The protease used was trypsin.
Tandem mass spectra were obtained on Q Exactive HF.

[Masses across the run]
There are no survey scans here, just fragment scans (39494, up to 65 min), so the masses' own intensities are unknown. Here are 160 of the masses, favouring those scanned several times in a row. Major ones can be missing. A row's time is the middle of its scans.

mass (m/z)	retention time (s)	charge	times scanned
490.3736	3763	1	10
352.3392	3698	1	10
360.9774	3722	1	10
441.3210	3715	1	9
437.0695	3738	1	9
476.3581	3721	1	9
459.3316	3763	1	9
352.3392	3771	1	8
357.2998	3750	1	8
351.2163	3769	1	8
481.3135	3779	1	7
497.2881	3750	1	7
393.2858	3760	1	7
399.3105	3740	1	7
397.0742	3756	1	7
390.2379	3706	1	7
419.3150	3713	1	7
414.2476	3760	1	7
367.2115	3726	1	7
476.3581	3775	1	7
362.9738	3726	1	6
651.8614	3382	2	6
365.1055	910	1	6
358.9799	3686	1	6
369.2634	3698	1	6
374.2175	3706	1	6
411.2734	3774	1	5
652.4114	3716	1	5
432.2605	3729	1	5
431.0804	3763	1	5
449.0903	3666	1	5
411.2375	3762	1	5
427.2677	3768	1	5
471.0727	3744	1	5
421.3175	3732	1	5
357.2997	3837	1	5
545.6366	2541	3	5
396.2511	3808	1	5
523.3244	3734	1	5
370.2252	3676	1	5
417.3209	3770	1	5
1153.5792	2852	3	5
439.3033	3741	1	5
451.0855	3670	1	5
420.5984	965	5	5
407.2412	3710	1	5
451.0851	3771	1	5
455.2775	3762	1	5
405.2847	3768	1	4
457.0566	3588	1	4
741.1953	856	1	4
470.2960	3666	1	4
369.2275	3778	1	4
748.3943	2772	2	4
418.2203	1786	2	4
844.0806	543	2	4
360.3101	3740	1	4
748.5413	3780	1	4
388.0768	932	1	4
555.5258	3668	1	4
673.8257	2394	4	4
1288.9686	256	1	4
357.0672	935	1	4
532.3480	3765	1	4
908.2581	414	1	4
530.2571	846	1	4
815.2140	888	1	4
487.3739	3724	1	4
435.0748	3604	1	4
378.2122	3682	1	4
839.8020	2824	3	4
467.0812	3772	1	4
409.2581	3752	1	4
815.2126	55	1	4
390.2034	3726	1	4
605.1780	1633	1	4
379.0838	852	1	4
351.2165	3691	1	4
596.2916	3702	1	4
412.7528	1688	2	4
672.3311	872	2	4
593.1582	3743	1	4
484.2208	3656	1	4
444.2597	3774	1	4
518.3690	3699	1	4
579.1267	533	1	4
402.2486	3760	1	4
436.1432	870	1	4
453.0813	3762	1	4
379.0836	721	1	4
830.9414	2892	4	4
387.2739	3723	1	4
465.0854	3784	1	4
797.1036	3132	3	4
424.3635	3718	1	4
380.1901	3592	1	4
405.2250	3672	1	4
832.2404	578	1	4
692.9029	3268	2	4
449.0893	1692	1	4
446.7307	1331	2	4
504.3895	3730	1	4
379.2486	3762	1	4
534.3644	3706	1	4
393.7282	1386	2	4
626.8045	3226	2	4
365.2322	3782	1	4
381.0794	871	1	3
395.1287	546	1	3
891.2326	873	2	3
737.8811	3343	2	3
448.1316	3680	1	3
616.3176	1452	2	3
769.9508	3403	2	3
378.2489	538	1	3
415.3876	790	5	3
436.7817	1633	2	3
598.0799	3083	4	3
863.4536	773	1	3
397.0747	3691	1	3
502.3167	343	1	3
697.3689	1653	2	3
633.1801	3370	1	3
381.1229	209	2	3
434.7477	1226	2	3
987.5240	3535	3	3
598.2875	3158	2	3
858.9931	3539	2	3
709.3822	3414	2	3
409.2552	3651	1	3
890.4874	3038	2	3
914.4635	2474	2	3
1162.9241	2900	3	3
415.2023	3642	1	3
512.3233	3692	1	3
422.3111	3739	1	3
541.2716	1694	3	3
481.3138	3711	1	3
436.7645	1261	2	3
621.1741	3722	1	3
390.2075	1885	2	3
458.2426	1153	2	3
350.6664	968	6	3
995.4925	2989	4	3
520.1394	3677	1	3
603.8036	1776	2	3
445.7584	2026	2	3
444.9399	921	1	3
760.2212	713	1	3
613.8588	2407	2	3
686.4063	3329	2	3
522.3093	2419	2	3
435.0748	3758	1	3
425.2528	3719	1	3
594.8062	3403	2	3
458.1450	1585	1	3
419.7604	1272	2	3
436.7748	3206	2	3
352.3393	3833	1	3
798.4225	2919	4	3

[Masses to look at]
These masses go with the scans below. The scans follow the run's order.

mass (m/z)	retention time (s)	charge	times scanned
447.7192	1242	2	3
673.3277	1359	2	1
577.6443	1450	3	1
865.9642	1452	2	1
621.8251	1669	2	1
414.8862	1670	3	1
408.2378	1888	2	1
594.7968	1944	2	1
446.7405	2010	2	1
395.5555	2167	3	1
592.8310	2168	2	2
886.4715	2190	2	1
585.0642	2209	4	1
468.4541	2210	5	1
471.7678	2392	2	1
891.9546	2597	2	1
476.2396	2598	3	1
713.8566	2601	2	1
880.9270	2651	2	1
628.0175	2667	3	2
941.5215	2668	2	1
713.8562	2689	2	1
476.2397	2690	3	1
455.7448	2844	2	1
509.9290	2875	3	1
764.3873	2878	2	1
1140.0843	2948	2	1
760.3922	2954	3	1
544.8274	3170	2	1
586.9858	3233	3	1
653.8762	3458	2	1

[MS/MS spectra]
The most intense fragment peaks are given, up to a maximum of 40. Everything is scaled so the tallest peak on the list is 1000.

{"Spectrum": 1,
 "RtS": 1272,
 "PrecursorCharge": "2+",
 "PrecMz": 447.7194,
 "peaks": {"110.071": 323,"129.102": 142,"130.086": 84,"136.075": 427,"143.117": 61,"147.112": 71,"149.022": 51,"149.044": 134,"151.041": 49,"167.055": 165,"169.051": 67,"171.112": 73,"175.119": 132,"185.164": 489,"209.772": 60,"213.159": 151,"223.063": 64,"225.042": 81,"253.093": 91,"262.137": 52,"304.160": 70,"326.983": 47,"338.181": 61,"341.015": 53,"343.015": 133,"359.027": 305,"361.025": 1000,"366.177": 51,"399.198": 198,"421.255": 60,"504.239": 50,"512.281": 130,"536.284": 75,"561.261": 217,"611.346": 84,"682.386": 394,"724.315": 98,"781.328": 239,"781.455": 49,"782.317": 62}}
Interpreted peaks: 175.119 is y1 +R, 304.160 is y2 +E, 504.239 is y4 +AE, 561.261 is y5 +G, 724.315 is y6 +Y, 171.112 is b2 +LG, 143.117 is a2, 136.075 is imm Y
First choice: LGYGAEER, 99%
Probably mixed in: IVAVLHDK, 2+, precursor 447.77. Ions: 147.112 is y1, 213.159 is b2, 262.137 is y2, 399.198 is y3, 512.281 is y4, 611.346 is y5, 682.386 is y6, 781.455 is y7

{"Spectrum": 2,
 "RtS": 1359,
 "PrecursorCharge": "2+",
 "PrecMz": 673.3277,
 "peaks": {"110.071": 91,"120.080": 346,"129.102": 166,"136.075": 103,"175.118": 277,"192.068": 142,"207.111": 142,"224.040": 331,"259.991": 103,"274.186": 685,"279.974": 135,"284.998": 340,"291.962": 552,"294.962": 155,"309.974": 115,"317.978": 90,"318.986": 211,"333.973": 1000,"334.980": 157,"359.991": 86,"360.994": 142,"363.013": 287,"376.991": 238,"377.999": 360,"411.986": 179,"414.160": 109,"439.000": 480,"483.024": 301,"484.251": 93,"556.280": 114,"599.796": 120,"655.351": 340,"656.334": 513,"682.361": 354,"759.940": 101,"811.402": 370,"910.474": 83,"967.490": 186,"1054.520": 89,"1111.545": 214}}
Interpreted peaks: 175.118 is y1 +R, 682.361 is y6, 811.402 is y7 +E, 910.474 is y8 +V, 967.490 is y9 +G, 484.251 is y9++, 1054.520 is y10 +S, 1111.545 is y11 +G, 556.280 is y11++, 599.796 is y12++ +S, 207.111 is a2, 110.071 is imm H, 120.080 is imm F
First choice: FSGSGVEGHELAR, 99%

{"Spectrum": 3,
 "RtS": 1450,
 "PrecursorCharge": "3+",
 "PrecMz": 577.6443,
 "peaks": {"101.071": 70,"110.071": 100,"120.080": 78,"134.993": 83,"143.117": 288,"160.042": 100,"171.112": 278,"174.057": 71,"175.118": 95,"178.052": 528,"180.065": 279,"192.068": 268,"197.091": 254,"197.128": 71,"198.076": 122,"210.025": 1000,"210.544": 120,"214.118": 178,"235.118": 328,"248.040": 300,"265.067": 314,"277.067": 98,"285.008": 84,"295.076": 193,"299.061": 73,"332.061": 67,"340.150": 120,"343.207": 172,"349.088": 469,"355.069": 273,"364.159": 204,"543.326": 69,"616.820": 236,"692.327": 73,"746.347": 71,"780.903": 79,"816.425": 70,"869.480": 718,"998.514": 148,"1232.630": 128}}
Interpreted peaks: 175.118 is y1 +R, 343.207 is y3 +PA, 543.326 is y5 +TV, 869.480 is y9, 998.514 is y10 +E, 1232.630 is y12 +PH, 616.820 is y12++, 780.903 is y15++ +LSQ, 816.425 is y16++ +A, 171.112 is b2 +VA, 143.117 is a2, 364.159 is int PHE, 101.071 is imm Q, 110.071 is imm H
First choice: VALSQPHEPGATTVPAR, 99%

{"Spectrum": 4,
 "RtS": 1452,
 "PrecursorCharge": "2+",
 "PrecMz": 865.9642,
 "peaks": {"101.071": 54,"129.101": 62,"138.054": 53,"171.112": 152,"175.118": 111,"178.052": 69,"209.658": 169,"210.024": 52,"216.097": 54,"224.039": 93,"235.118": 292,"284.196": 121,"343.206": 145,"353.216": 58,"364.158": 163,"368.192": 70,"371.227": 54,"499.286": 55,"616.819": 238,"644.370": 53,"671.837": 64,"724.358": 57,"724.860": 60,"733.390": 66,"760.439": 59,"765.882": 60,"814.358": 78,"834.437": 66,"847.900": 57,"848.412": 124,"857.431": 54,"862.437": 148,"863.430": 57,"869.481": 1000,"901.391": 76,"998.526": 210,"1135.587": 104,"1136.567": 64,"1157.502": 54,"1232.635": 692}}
Same neutral mass as scan 3, at another charge and at about the same time. Recurring here: scan 3's b2, y1, y3, y9, y10, y12 and y12++.
Interpreted peaks: 175.118 is y1 +R, 343.206 is y3 +PA, 644.370 is y6 +TTV, 869.481 is y9 +PGA, 998.526 is y10 +E, 1135.587 is y11 +H, 1232.635 is y12 +P, 616.819 is y12++, 724.358 is y14++ +SQ, 171.112 is b2 +VA, 284.196 is b3 +L, 371.227 is b4 +S, 499.286 is b5 +Q, 733.390 is b7 +PH, 862.437 is b8 +E, 671.837 is y13-H2O++, 353.216 is b4-H2O, 834.437 is a8, 216.097 is int SQ, 235.118 is int PH, 364.158 is int PHE, 101.071 is imm Q, 724.860 is y14++ M+1
First choice: VALSQPHEPGATTVPAR, 99%

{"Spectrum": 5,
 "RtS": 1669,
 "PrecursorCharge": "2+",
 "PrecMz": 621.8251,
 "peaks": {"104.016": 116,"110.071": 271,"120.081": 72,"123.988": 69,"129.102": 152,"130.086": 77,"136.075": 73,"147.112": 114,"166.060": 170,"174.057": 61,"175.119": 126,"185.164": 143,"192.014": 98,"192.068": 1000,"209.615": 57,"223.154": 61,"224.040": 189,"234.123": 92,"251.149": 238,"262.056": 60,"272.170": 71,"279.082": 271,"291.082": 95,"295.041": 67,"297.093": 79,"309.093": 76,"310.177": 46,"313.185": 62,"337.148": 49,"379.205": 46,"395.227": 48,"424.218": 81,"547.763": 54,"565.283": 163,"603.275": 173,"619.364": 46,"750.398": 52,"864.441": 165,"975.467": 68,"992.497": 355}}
Interpreted peaks: 175.119 is y1 +R, 619.364 is y5, 750.398 is y6 +M, 864.441 is y7 +N, 992.497 is y8 +Q, 565.283 is y9++ +H, 251.149 is b2 +IH, 379.205 is b3 +Q, 975.467 is y8-NH3, 223.154 is a2, 110.071 is imm H
First choice: IHQNMTLMVR, 99%

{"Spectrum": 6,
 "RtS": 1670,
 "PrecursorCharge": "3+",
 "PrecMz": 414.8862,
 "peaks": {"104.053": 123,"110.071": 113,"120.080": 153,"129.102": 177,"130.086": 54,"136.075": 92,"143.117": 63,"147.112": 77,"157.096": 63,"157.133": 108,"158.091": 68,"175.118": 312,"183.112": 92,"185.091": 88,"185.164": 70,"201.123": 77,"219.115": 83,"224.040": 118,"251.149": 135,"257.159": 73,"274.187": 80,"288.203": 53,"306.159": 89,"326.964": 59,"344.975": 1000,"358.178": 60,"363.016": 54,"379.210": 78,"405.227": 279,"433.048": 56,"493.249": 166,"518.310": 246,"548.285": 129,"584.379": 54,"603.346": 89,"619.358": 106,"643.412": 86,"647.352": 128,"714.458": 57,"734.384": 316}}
The same neutral mass as scan 5, in a different charge state and at about the same time. Recurring here: scan 5's b2, b3, y1 and y5.
Interpreted peaks: 175.118 is y1 +R, 274.187 is y2 +V, 405.227 is y3 +M, 518.310 is y4 +L, 619.358 is y5 +T, 251.149 is b2 +IH, 379.210 is b3 +Q, 493.249 is b4 +N, 158.091 is y1-NH3, 257.159 is y2-NH3, 104.053 is imm M, 110.071 is imm H
First choice: IHQNMTLMVR, 99%

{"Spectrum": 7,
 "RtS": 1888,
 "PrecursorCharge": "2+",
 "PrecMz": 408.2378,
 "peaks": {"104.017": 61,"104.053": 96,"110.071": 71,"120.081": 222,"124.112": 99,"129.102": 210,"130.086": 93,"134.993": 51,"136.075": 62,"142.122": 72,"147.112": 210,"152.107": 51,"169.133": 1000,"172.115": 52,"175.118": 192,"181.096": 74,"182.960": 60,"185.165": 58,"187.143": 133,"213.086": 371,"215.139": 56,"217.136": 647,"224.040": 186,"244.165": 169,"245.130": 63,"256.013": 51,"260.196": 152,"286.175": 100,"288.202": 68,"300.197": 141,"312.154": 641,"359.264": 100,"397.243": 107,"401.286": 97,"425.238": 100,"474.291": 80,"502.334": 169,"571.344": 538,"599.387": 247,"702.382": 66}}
Interpreted peaks: 147.112 is y1 +K, 260.196 is y2 +I, 359.264 is y3 +V, 474.291 is y4 +D, 571.344 is y5 +P, 286.175 is y5++, 702.382 is y6 +M, 245.130 is b2 +IM, 129.102 is y1-H2O, 130.086 is y1-NH3, 217.136 is a2, 312.154 is int PDV, 425.238 is int PDVI, 104.053 is imm M
First choice: IMPDVIK, 98%

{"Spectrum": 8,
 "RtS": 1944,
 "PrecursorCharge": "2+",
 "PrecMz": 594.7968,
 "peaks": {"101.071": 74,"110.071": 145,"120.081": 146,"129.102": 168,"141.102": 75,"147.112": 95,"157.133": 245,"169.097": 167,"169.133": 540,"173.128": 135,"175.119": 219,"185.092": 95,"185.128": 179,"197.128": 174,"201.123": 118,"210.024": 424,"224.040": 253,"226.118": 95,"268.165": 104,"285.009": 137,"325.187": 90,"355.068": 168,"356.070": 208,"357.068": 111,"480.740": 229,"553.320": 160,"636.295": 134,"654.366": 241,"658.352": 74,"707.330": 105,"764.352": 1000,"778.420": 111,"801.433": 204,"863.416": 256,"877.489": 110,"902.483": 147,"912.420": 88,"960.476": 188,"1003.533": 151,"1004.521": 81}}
Interpreted peaks: 175.119 is y1 +R, 636.295 is y5, 707.330 is y6 +A, 764.352 is y7 +G, 863.416 is y8 +V, 960.476 is y9 +P, 480.740 is y9++, 201.123 is a2, 325.187 is int PVGA
First choice: IDPVGAC[+71.0371]VGMR, 90%

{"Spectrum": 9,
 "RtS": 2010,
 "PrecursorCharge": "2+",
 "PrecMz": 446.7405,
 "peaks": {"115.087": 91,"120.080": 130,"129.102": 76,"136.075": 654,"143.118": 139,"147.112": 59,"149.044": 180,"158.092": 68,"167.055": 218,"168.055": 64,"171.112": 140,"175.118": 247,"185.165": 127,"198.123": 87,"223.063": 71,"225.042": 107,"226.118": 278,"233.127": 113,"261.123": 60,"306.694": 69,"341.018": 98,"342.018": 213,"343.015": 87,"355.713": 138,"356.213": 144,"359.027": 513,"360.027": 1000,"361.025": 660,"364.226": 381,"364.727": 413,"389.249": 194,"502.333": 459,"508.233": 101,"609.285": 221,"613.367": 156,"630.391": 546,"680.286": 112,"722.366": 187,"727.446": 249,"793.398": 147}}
Interpreted peaks: 175.118 is y1 +R, 508.233 is y4 +MAM, 609.285 is y5 +T, 722.366 is y6 +L, 793.398 is y7 +A, 171.112 is b2 +VA, 158.092 is y1-NH3, 143.118 is a2
First choice: VALTMAMR, 90%
Probably mixed in: YPQLTIR, 2+, precursor 445.76. Ions: 261.123 is b2, 389.249 is y3, 502.333 is y4, 630.391 is y5, 727.446 is y6

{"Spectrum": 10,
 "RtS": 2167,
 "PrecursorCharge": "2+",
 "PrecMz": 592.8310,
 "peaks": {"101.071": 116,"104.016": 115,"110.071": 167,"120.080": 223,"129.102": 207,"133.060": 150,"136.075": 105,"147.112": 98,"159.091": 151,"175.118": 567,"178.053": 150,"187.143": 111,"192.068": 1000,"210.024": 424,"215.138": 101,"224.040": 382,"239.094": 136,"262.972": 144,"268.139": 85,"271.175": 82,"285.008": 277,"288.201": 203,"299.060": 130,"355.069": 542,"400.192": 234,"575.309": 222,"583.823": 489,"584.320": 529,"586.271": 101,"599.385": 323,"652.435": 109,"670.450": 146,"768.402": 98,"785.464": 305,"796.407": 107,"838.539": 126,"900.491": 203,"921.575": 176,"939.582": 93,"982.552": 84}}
Interpreted peaks: 175.118 is y1 +R, 288.201 is y2 +L, 599.385 is y5 +PLT, 785.464 is y6 +W, 900.491 is y7 +D, 400.192 is b3 +QRD, 586.271 is b4 +W, 796.407 is b6 +PL, 271.175 is y2-NH3, 268.139 is b2-NH3, 101.071 is a1, 583.823 is precursor-H2O++, 584.320 is precursor-NH3++, 159.091 is imm W
First choice: QRDWPLTLR, 99%

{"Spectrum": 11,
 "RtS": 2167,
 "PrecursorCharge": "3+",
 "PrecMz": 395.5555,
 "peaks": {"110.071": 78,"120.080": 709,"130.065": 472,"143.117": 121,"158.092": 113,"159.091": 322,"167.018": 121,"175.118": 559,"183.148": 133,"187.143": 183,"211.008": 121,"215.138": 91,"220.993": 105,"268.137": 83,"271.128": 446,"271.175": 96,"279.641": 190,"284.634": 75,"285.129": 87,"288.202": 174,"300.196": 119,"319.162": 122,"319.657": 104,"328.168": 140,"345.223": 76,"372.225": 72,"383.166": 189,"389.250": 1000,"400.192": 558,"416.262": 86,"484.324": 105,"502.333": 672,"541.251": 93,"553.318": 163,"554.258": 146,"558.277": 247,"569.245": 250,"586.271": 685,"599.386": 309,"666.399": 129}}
Same neutral mass as scan 10, at another charge and at about the same time. The peaks in common include scan 10's b3, b4, y1, y2 and y5.
Interpreted peaks: 175.118 is y1 +R, 288.202 is y2 +L, 389.250 is y3 +T, 502.333 is y4 +L, 599.386 is y5 +P, 300.196 is y5++, 400.192 is b3 +QRD, 586.271 is b4 +W, 158.092 is y1-NH3, 271.175 is y2-NH3, 372.225 is y3-NH3, 484.324 is y4-H2O, 268.137 is b2-NH3, 383.166 is b3-NH3, 569.245 is b4-NH3, 284.634 is b4-H2O++, 285.129 is b4-NH3++, 558.277 is a4, 187.143 is int LT-CO, 215.138 is int LT, 159.091 is imm W
First choice: QRDWPLTLR, 99%

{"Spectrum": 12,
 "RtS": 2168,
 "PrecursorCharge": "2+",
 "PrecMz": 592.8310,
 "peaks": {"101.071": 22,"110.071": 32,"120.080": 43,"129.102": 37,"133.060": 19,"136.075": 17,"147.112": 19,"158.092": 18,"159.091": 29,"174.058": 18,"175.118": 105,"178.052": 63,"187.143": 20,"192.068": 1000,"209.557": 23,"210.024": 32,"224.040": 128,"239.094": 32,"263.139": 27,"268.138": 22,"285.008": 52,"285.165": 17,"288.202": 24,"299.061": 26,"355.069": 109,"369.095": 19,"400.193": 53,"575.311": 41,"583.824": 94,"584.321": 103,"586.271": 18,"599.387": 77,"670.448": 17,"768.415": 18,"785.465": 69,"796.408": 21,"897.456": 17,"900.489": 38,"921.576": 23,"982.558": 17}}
Same precursor as scan 10 and at about the same time. Recurring here: that scan's b3, b4, b6, y1, y2, y5, y6 and y7.
Interpreted peaks: 175.118 is y1 +R, 288.202 is y2 +L, 599.387 is y5 +PLT, 785.465 is y6 +W, 900.489 is y7 +D, 285.165 is b2 +QR, 400.193 is b3 +D, 586.271 is b4 +W, 796.408 is b6 +PL, 897.456 is b7 +T, 158.092 is y1-NH3, 268.138 is b2-NH3, 101.071 is a1, 768.415 is a6, 583.824 is precursor-H2O++, 584.321 is precursor-NH3++, 159.091 is imm W
First choice: QRDWPLTLR, 99%

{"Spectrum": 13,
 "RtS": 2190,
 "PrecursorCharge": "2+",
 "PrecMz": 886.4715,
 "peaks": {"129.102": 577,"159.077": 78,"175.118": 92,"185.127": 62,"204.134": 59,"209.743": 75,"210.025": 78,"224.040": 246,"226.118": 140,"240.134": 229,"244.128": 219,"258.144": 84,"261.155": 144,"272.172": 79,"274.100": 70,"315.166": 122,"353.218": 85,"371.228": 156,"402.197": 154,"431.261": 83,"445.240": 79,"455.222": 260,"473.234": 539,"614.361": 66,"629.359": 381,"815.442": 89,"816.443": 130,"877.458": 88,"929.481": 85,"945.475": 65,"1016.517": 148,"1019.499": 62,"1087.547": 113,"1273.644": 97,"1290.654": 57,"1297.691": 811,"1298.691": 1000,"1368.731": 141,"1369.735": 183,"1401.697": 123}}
Interpreted peaks: 204.134 is y2 +GK, 261.155 is y3 +G, 431.261 is y5 +GL, 629.359 is y7 +PT, 815.442 is y8 +W, 929.481 is y9 +N, 1273.644 is y13, 1401.697 is y15 +GA, 258.144 is b2 +EK, 371.228 is b3 +I, 129.102 is y1-H2O, 244.128 is y3-NH3, 240.134 is b2-H2O, 353.218 is b3-H2O, 877.458 is precursor-H2O++, 315.166 is int TVN, 402.197 is int STVN
First choice: EKIGAGSTVNWPTGLGGK, 99%

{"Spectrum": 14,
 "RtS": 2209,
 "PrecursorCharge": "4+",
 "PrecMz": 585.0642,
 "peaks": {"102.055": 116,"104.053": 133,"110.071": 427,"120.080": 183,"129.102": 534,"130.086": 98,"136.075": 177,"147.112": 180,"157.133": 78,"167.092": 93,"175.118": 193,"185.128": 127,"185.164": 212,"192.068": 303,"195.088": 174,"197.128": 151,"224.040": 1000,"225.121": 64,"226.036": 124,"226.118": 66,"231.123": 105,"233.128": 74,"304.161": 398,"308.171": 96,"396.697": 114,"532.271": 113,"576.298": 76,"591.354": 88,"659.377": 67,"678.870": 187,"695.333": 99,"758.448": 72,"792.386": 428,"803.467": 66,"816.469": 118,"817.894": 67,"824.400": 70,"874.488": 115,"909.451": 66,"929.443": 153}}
Interpreted peaks: 175.118 is y1 +R, 304.161 is y2 +E, 532.271 is y4 +LD, 695.333 is y5 +Y, 792.386 is y6 +P, 396.697 is y6++, 929.443 is y7 +H, 909.451 is y15++, 591.354 is b6, 185.164 is a2, 308.171 is int IGH, 102.055 is imm E, 110.071 is imm H, 136.075 is imm Y
First choice: VIGHLALGNLEYKHPYLDER, 90%

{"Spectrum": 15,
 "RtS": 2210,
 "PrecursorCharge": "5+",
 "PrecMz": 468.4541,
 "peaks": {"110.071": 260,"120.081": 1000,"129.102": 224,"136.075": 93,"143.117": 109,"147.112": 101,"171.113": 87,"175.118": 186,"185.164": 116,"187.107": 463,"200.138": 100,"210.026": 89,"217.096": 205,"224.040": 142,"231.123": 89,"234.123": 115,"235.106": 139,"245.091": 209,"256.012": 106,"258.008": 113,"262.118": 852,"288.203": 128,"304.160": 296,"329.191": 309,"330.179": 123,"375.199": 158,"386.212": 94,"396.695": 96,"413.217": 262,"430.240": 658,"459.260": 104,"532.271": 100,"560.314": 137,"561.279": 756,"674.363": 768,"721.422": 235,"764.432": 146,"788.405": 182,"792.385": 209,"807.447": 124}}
Interpreted peaks: 175.118 is y1 +R, 304.160 is y2 +E, 532.271 is y4 +LD, 792.385 is y6 +PY, 396.695 is y6++, 185.164 is a2, 110.071 is imm H, 136.075 is imm Y
First choice: VIGHLALGNLEYKHPYLDER isolated at M+1, 60%

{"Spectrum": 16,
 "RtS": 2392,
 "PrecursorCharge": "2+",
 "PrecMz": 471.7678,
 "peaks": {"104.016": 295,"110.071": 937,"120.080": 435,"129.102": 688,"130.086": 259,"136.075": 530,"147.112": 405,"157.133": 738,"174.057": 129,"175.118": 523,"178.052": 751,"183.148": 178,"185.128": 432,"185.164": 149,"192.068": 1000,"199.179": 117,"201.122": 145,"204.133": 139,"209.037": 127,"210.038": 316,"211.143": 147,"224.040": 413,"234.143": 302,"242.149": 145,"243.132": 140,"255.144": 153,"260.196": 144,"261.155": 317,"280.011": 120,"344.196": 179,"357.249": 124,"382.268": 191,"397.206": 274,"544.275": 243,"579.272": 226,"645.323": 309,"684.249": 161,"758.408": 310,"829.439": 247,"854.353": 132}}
Interpreted peaks: 147.112 is y1 +K, 234.143 is y2 +S, 397.206 is y3 +Y, 544.275 is y4 +F, 645.323 is y5 +T, 758.408 is y6 +L, 829.439 is y7 +A, 185.128 is b2 +LA, 129.102 is y1-H2O, 130.086 is y1-NH3, 157.133 is a2, 120.080 is imm F, 136.075 is imm Y
First choice: LALTFYSK, 99%

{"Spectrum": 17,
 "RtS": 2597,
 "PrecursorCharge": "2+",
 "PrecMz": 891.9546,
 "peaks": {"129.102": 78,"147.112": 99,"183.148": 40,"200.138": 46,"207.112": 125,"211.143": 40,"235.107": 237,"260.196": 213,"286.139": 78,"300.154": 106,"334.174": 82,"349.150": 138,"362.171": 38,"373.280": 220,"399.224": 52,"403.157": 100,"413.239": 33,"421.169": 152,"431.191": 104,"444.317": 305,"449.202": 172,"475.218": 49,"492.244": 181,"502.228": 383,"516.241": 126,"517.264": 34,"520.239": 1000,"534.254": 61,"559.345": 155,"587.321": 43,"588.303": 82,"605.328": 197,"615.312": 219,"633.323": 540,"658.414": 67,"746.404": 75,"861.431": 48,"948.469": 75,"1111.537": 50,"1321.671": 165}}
Interpreted peaks: 147.112 is y1 +K, 948.469 is y10, 1111.537 is y11 +Y, 1321.671 is y13 +PL, 235.107 is b2 +SF, 349.150 is b3 +N, 129.102 is y1-H2O, 207.112 is a2
First choice: SFNLPLYSGGATNSQVK, 90%

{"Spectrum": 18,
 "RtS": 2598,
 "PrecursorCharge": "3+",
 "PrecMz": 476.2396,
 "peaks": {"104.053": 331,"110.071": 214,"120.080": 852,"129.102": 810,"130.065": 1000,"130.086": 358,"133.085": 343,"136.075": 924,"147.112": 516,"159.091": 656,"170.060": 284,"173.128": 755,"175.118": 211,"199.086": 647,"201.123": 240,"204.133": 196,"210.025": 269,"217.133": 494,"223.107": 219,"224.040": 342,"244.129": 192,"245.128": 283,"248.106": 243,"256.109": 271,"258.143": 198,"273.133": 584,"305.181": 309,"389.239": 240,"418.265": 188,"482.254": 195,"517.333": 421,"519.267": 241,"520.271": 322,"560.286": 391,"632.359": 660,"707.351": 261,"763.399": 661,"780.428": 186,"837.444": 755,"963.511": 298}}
Interpreted peaks: 147.112 is y1 +K, 389.239 is y3 +IE, 517.333 is y4 +K, 632.359 is y5 +D, 763.399 is y6 +M, 963.511 is y8 +SL, 129.102 is y1-H2O, 130.086 is y1-NH3, 258.143 is y2-H2O, 273.133 is a2, 104.053 is imm M, 136.075 is imm Y, 159.091 is imm W
First choice: NWYSLMDKIEK, 99%

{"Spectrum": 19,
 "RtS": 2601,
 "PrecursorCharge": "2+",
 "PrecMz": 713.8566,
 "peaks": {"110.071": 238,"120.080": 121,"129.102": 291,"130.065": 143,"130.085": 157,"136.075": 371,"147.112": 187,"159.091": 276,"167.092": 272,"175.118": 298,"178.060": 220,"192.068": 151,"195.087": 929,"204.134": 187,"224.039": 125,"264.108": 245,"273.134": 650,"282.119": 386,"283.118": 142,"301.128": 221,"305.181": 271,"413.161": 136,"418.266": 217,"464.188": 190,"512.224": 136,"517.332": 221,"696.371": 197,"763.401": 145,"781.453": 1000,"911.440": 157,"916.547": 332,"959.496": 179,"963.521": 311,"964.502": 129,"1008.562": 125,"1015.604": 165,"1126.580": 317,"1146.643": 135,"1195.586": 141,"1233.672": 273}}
The same neutral mass as scan 18, in a different charge state and at about the same time. Shared peaks include that scan's y1, y4, y6 and y8.
Interpreted peaks: 147.112 is y1 +K, 517.332 is y4 +KIE, 763.401 is y6 +MD, 963.521 is y8 +SL, 1126.580 is y9 +Y, 301.128 is b2 +NW, 464.188 is b3 +Y, 129.102 is y1-H2O, 130.085 is y1-NH3, 283.118 is b2-H2O, 273.134 is a2, 136.075 is imm Y, 159.091 is imm W
First choice: NWYSLMDKIEK, 99%
Probably mixed in: GHSMVSLAQVLTGK, 2+, precursor 714.39. Ions: 195.087 is b2, 204.134 is y2, 282.119 is b3, 305.181 is y3, 413.161 is b4, 418.266 is y4, 512.224 is b5, 911.440 is b9, 916.547 is y9, 1015.604 is y10, 1146.643 is y11

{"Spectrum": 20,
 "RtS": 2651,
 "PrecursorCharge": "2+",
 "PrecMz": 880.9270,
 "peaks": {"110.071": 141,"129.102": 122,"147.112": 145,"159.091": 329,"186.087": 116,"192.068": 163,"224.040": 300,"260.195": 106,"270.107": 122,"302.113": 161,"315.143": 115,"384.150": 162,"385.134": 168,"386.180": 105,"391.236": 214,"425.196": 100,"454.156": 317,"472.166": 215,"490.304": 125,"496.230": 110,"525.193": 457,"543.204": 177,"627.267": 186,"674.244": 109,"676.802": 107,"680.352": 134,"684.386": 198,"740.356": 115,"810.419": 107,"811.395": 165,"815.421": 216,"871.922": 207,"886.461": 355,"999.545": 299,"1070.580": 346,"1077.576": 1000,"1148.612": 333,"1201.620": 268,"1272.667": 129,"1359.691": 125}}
Interpreted peaks: 147.112 is y1 +K, 260.195 is y2 +L, 391.236 is y3 +M, 490.304 is y4 +V, 684.386 is y6 +GH, 815.421 is y7 +M, 886.461 is y8 +A, 999.545 is y9 +L, 1070.580 is y10 +A, 1201.620 is y11 +M, 1272.667 is y12 +A, 1359.691 is y13 +S, 680.352 is y13++, 186.087 is b2 +QG, 129.102 is y1-H2O, 270.107 is b3-NH3, 384.150 is b4-H2O, 385.134 is b4-NH3, 472.166 is b5-NH3, 543.204 is b6-NH3, 674.244 is b7-NH3, 627.267 is b13-H2O++, 676.802 is b14-H2O++, 871.922 is precursor-H2O++, 425.196 is int MGHV, 110.071 is imm H
First choice: QGTDSAMALAMGHVMLK, 99%

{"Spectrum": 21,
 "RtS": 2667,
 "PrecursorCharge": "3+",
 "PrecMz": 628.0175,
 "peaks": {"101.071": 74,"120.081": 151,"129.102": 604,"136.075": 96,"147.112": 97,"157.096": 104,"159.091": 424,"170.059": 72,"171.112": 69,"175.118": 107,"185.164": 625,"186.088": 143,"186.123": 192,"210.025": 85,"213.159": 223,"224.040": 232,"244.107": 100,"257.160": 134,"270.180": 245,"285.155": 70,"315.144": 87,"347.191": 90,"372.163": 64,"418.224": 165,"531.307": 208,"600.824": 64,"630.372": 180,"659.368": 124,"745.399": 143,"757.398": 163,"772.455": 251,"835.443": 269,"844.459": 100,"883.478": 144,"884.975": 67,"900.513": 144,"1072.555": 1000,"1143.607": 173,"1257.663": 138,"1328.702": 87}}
Interpreted peaks: 175.118 is y1 +R, 418.224 is y3 +GW, 531.307 is y4 +I, 630.372 is y5 +V, 745.399 is y6 +D, 844.459 is y7 +V, 1072.555 is y9 +PM, 600.824 is y10++ +K, 1257.663 is y11 +G, 1328.702 is y12 +A, 757.398 is y14++ +GQ, 835.443 is y16++ +GV, 884.975 is y17++ +V, 213.159 is b2 +IV, 270.180 is b3 +G, 185.164 is a2, 129.102 is int VG-CO, 157.096 is int VG, 171.112 is int IG, 186.088 is int GQ, 186.123 is int GK, 244.107 is int GW, 257.160 is int AGK, 285.155 is int VGQ, 101.071 is imm Q, 159.091 is imm W
First choice: IVGVGQAGKPMVDVIGWR, 99%

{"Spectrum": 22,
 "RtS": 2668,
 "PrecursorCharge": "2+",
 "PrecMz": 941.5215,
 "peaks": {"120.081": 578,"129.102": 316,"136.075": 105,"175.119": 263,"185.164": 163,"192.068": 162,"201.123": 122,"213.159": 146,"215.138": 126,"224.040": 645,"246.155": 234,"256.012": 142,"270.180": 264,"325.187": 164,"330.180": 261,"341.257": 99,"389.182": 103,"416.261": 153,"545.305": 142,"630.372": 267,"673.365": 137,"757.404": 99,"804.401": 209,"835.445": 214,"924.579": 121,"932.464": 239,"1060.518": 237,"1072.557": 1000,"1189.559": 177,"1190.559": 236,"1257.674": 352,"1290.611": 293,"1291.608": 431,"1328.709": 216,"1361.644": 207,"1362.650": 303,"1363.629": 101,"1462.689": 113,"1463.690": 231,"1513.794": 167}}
Same neutral mass as scan 21, at another charge and at about the same time. Shared peaks include scan 21's b3, y1, y5, y9, y11, y12, y14++ and y16++.
Interpreted peaks: 175.119 is y1 +R, 630.372 is y5, 1072.557 is y9, 1257.674 is y11 +GK, 1328.709 is y12 +A, 1513.794 is y14 +GQ, 757.404 is y14++, 835.445 is y16++ +GV, 213.159 is b2 +IV, 270.180 is b3 +G, 185.164 is a2
First choice: IVGVGQAGKPMVDVIGWR, 90%

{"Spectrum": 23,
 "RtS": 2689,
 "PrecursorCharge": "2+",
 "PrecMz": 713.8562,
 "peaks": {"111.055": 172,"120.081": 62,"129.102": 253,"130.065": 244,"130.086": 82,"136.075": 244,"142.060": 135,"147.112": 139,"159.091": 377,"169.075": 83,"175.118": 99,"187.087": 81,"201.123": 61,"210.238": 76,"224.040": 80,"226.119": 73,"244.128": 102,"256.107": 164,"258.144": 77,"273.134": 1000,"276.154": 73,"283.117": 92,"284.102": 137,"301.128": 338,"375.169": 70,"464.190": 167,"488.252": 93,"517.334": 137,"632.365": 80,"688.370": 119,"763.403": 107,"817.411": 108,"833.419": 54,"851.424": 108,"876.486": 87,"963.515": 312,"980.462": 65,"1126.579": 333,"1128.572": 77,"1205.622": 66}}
The same precursor as scan 19. The peaks in common include scan 19's b2, b3, y1, y4, y6, y8 and y9.
Interpreted peaks: 147.112 is y1 +K, 276.154 is y2 +E, 517.334 is y4 +KI, 632.365 is y5 +D, 763.403 is y6 +M, 876.486 is y7 +L, 963.515 is y8 +S, 1126.579 is y9 +Y, 301.128 is b2 +NW, 464.190 is b3 +Y, 129.102 is y1-H2O, 130.086 is y1-NH3, 258.144 is y2-H2O, 283.117 is b2-H2O, 284.102 is b2-NH3, 273.134 is a2, 201.123 is int SL, 244.128 is int DK, 375.169 is int MDK, 488.252 is int LMDK, 136.075 is imm Y, 159.091 is imm W
First choice: NWYSLMDKIEK, 99%

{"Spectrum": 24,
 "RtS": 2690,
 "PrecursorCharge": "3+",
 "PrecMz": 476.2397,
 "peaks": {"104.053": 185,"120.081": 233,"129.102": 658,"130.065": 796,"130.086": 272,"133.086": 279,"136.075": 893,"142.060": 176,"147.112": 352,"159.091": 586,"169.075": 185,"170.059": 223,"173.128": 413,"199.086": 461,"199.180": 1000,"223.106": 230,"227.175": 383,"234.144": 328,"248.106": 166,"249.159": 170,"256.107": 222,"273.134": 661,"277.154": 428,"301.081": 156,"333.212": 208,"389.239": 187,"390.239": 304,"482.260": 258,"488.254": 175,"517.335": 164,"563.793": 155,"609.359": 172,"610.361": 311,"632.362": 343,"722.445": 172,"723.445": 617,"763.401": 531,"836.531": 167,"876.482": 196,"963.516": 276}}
The same precursor as scan 18, but 2 min later. Shared peaks include scan 18's y1, y3, y4, y5, y6 and y8.
Interpreted peaks: 147.112 is y1 +K, 389.239 is y3 +IE, 517.335 is y4 +K, 632.362 is y5 +D, 763.401 is y6 +M, 876.482 is y7 +L, 963.516 is y8 +S, 482.260 is y8++, 563.793 is y9++ +Y, 129.102 is y1-H2O, 130.086 is y1-NH3, 273.134 is a2, 488.254 is int LMDK, 104.053 is imm M, 136.075 is imm Y, 159.091 is imm W
First choice: NWYSLMDKIEK, 99%

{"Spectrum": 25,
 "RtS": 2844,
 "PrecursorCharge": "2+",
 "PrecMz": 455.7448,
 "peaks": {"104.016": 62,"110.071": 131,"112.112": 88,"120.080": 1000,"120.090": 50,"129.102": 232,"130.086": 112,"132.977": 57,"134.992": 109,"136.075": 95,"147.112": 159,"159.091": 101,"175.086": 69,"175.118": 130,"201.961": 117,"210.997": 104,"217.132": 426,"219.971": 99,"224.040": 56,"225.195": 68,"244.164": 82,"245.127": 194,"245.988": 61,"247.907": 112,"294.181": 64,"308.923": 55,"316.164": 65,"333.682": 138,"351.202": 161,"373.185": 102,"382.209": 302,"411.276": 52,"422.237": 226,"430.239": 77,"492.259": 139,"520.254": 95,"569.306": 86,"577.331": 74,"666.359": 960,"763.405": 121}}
Interpreted peaks: 147.112 is y1 +K, 294.181 is y2 +F, 351.202 is y3 +G, 422.237 is y4 +A, 569.306 is y5 +F, 666.359 is y6 +P, 333.682 is y6++, 763.405 is y7 +P, 382.209 is y7++, 245.127 is b2 +FP, 129.102 is y1-H2O, 130.086 is y1-NH3, 217.132 is a2, 316.164 is int PFA, 373.185 is int PFAG, 520.254 is int PFAGF, 120.080 is imm F
First choice: FPPFAGFK, 99%

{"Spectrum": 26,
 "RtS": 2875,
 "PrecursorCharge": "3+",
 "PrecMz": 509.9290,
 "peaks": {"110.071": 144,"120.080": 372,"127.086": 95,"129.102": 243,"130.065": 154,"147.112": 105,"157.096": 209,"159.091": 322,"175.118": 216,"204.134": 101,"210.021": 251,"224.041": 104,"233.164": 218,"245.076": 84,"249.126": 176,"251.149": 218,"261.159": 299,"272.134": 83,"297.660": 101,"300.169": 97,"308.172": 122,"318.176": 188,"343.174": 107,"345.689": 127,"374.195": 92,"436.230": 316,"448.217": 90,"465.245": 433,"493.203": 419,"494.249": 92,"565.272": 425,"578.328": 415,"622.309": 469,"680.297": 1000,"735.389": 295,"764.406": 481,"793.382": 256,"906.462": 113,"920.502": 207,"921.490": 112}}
Interpreted peaks: 175.118 is y1 +R, 436.230 is y3 +FN, 565.272 is y4 +E, 680.297 is y5 +D, 793.382 is y6 +L, 906.462 is y7 +L, 251.149 is b2 +LH, 308.172 is b3 +G, 494.249 is b4 +W, 622.309 is b5 +Q, 735.389 is b6 +L, 272.134 is y2-NH3, 245.076 is int DE, 110.071 is imm H, 120.080 is imm F, 159.091 is imm W
First choice: LHGWQLLDEFNR, 99%

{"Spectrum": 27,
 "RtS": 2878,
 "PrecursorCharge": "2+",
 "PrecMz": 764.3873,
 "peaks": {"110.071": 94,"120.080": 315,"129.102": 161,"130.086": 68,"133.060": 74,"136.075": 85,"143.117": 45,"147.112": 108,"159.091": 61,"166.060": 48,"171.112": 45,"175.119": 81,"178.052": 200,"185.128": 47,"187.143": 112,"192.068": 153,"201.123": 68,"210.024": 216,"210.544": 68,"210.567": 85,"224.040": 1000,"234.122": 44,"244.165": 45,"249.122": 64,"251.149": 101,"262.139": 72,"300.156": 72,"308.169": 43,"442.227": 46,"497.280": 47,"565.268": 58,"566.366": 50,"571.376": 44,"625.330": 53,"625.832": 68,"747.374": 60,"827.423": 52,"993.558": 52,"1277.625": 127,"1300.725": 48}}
Same neutral mass as scan 26, at another charge and at about the same time. Recurring here: that scan's b2, b3, y1 and y4.
Interpreted peaks: 175.119 is y1 +R, 565.268 is y4 +EFN, 1277.625 is y10, 251.149 is b2 +LH, 308.169 is b3 +G, 110.071 is imm H, 120.080 is imm F, 159.091 is imm W
First choice: LHGWQLLDEFNR, 90%

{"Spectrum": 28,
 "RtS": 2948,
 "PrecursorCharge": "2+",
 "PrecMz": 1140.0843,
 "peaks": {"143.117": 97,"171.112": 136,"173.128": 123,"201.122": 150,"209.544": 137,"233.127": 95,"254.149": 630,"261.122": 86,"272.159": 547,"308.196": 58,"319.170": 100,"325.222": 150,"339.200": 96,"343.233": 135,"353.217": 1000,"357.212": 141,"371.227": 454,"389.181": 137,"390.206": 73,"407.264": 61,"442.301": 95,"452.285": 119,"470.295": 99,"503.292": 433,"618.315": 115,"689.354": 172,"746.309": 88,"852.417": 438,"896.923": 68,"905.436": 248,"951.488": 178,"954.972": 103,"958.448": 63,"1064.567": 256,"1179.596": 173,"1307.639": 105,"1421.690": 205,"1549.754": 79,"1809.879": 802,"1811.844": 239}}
Interpreted peaks: 319.170 is y3 +SGR, 390.206 is y4 +A, 503.292 is y5 +L, 618.315 is y6 +D, 689.354 is y7 +A, 852.417 is y8 +Y, 951.488 is y9 +V, 1064.567 is y10 +L, 1179.596 is y11 +D, 1421.690 is y13 +NQ, 1549.754 is y14 +Q, 1809.879 is y16 +PY, 905.436 is y16++, 954.972 is y17++ +V, 171.112 is b2 +GI, 272.159 is b3 +T, 371.227 is b4 +V, 470.295 is b5 +V, 896.923 is y16-NH3++, 254.149 is b3-H2O, 353.217 is b4-H2O, 452.285 is b5-H2O, 143.117 is a2, 343.233 is a4, 442.301 is a5, 173.128 is int TV-CO, 201.122 is int TV, 233.127 is int PY-CO, 261.122 is int PY, 389.181 is int PYQ, 746.309 is int PYQNQD
First choice: GITVVPYQNQDLVYADLASGR, 99%

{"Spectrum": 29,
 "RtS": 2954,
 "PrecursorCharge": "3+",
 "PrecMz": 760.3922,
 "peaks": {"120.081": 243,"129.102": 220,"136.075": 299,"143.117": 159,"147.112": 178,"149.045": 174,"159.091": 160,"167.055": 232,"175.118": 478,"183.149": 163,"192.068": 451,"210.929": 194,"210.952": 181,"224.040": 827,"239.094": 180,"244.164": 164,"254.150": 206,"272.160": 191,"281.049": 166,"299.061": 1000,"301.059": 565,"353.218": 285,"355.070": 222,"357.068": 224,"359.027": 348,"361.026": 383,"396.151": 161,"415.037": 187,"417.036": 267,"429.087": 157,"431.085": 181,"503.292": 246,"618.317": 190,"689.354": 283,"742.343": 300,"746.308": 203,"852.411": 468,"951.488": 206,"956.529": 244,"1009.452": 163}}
The same neutral mass as scan 28, at another charge and at about the same time. Shared peaks include that scan's b3, y5, y6, y7, y8 and y9.
Interpreted peaks: 175.118 is y1 +R, 503.292 is y5, 618.317 is y6 +D, 689.354 is y7 +A, 852.411 is y8 +Y, 951.488 is y9 +V, 272.160 is b3 +GIT, 254.150 is b3-H2O, 353.218 is b4-H2O, 143.117 is a2, 244.164 is a3, 746.308 is int PYQNQD, 136.075 is imm Y
First choice: GITVVPYQNQDLVYADLASGR, 90%

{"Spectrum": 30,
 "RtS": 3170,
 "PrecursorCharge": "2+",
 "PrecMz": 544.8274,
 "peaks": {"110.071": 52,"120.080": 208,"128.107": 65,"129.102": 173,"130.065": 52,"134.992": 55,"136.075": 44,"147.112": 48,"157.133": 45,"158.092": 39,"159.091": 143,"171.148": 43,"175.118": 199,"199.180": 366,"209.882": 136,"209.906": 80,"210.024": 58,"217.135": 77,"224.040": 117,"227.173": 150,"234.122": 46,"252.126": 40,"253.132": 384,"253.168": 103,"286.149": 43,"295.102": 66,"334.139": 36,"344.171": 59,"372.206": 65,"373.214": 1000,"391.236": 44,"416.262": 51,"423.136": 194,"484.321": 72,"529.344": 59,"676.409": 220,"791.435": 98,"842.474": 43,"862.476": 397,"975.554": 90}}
Interpreted peaks: 175.118 is y1 +R, 416.262 is y3 +LQ, 529.344 is y4 +L, 676.409 is y5 +F, 791.435 is y6 +D, 862.476 is y7 +A, 975.554 is y8 +L, 227.173 is b2 +LL, 158.092 is y1-NH3, 286.149 is y2-NH3, 199.180 is a2, 334.139 is int ADF, 120.080 is imm F
First choice: LLADFLLQR, 99%

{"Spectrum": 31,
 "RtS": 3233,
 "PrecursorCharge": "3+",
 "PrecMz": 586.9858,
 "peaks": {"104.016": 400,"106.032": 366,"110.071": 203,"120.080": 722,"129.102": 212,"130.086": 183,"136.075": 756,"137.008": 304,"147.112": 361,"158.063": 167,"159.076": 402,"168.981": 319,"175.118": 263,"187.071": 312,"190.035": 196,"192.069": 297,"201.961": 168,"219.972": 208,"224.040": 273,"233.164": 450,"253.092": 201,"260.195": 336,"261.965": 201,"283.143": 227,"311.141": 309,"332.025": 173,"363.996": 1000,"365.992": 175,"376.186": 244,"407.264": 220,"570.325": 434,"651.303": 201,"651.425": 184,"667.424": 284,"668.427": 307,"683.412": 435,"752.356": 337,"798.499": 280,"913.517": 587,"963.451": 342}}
Interpreted peaks: no ion series assigned
First choice: no peptide assigned

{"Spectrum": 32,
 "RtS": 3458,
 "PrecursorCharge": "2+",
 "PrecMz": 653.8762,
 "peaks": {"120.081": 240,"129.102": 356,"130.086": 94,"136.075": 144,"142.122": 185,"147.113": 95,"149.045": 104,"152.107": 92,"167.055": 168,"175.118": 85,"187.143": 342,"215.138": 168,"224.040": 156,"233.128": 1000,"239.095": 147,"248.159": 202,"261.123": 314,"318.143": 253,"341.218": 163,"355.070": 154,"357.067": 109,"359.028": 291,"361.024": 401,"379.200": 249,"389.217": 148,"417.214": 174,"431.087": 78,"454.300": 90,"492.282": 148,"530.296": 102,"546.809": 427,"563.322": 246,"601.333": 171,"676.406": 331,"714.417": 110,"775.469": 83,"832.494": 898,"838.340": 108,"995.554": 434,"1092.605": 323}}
Interpreted peaks: 147.113 is y1 +K, 248.159 is y2 +T, 379.200 is y3 +M, 492.282 is y4 +L, 563.322 is y5 +A, 676.406 is y6 +L, 775.469 is y7 +V, 832.494 is y8 +G, 995.554 is y9 +Y, 1092.605 is y10 +P, 546.809 is y10++, 215.138 is b2 +LT, 129.102 is y1-H2O, 130.086 is y1-NH3, 187.143 is a2, 233.128 is int PY-CO, 261.123 is int PY, 318.143 is int PYG, 341.218 is int GVLA, 417.214 is int PYGV, 530.296 is int PYGVL, 601.333 is int PYGVLA, 136.075 is imm Y
First choice: LTPYGVLALMTK, 99%

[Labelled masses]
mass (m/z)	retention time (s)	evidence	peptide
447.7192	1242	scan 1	LGYGAEER
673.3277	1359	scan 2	FSGSGVEGHELAR
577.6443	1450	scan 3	VALSQPHEPGATTVPAR
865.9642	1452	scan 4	VALSQPHEPGATTVPAR
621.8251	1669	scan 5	IHQNMTLMVR
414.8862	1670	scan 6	IHQNMTLMVR
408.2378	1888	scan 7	IMPDVIK
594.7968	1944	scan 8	IDPVGAC[+71.0371]VGMR
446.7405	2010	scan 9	VALTMAMR
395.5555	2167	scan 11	QRDWPLTLR
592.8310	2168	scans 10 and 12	QRDWPLTLR
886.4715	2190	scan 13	EKIGAGSTVNWPTGLGGK
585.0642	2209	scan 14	VIGHLALGNLEYKHPYLDER
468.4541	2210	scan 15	VIGHLALGNLEYKHPYLDER isolated at M+1 (uncertain)
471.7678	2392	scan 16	LALTFYSK
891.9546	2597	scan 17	SFNLPLYSGGATNSQVK
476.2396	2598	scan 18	NWYSLMDKIEK
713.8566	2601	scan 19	NWYSLMDKIEK
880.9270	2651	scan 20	QGTDSAMALAMGHVMLK
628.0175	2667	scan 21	IVGVGQAGKPMVDVIGWR
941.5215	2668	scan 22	IVGVGQAGKPMVDVIGWR
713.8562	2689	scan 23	NWYSLMDKIEK
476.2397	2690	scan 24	NWYSLMDKIEK
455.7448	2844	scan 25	FPPFAGFK
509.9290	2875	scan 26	LHGWQLLDEFNR
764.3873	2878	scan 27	LHGWQLLDEFNR
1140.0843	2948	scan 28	GITVVPYQNQDLVYADLASGR
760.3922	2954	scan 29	GITVVPYQNQDLVYADLASGR
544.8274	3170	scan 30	LLADFLLQR
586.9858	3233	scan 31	unassigned
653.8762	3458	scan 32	LTPYGVLALMTK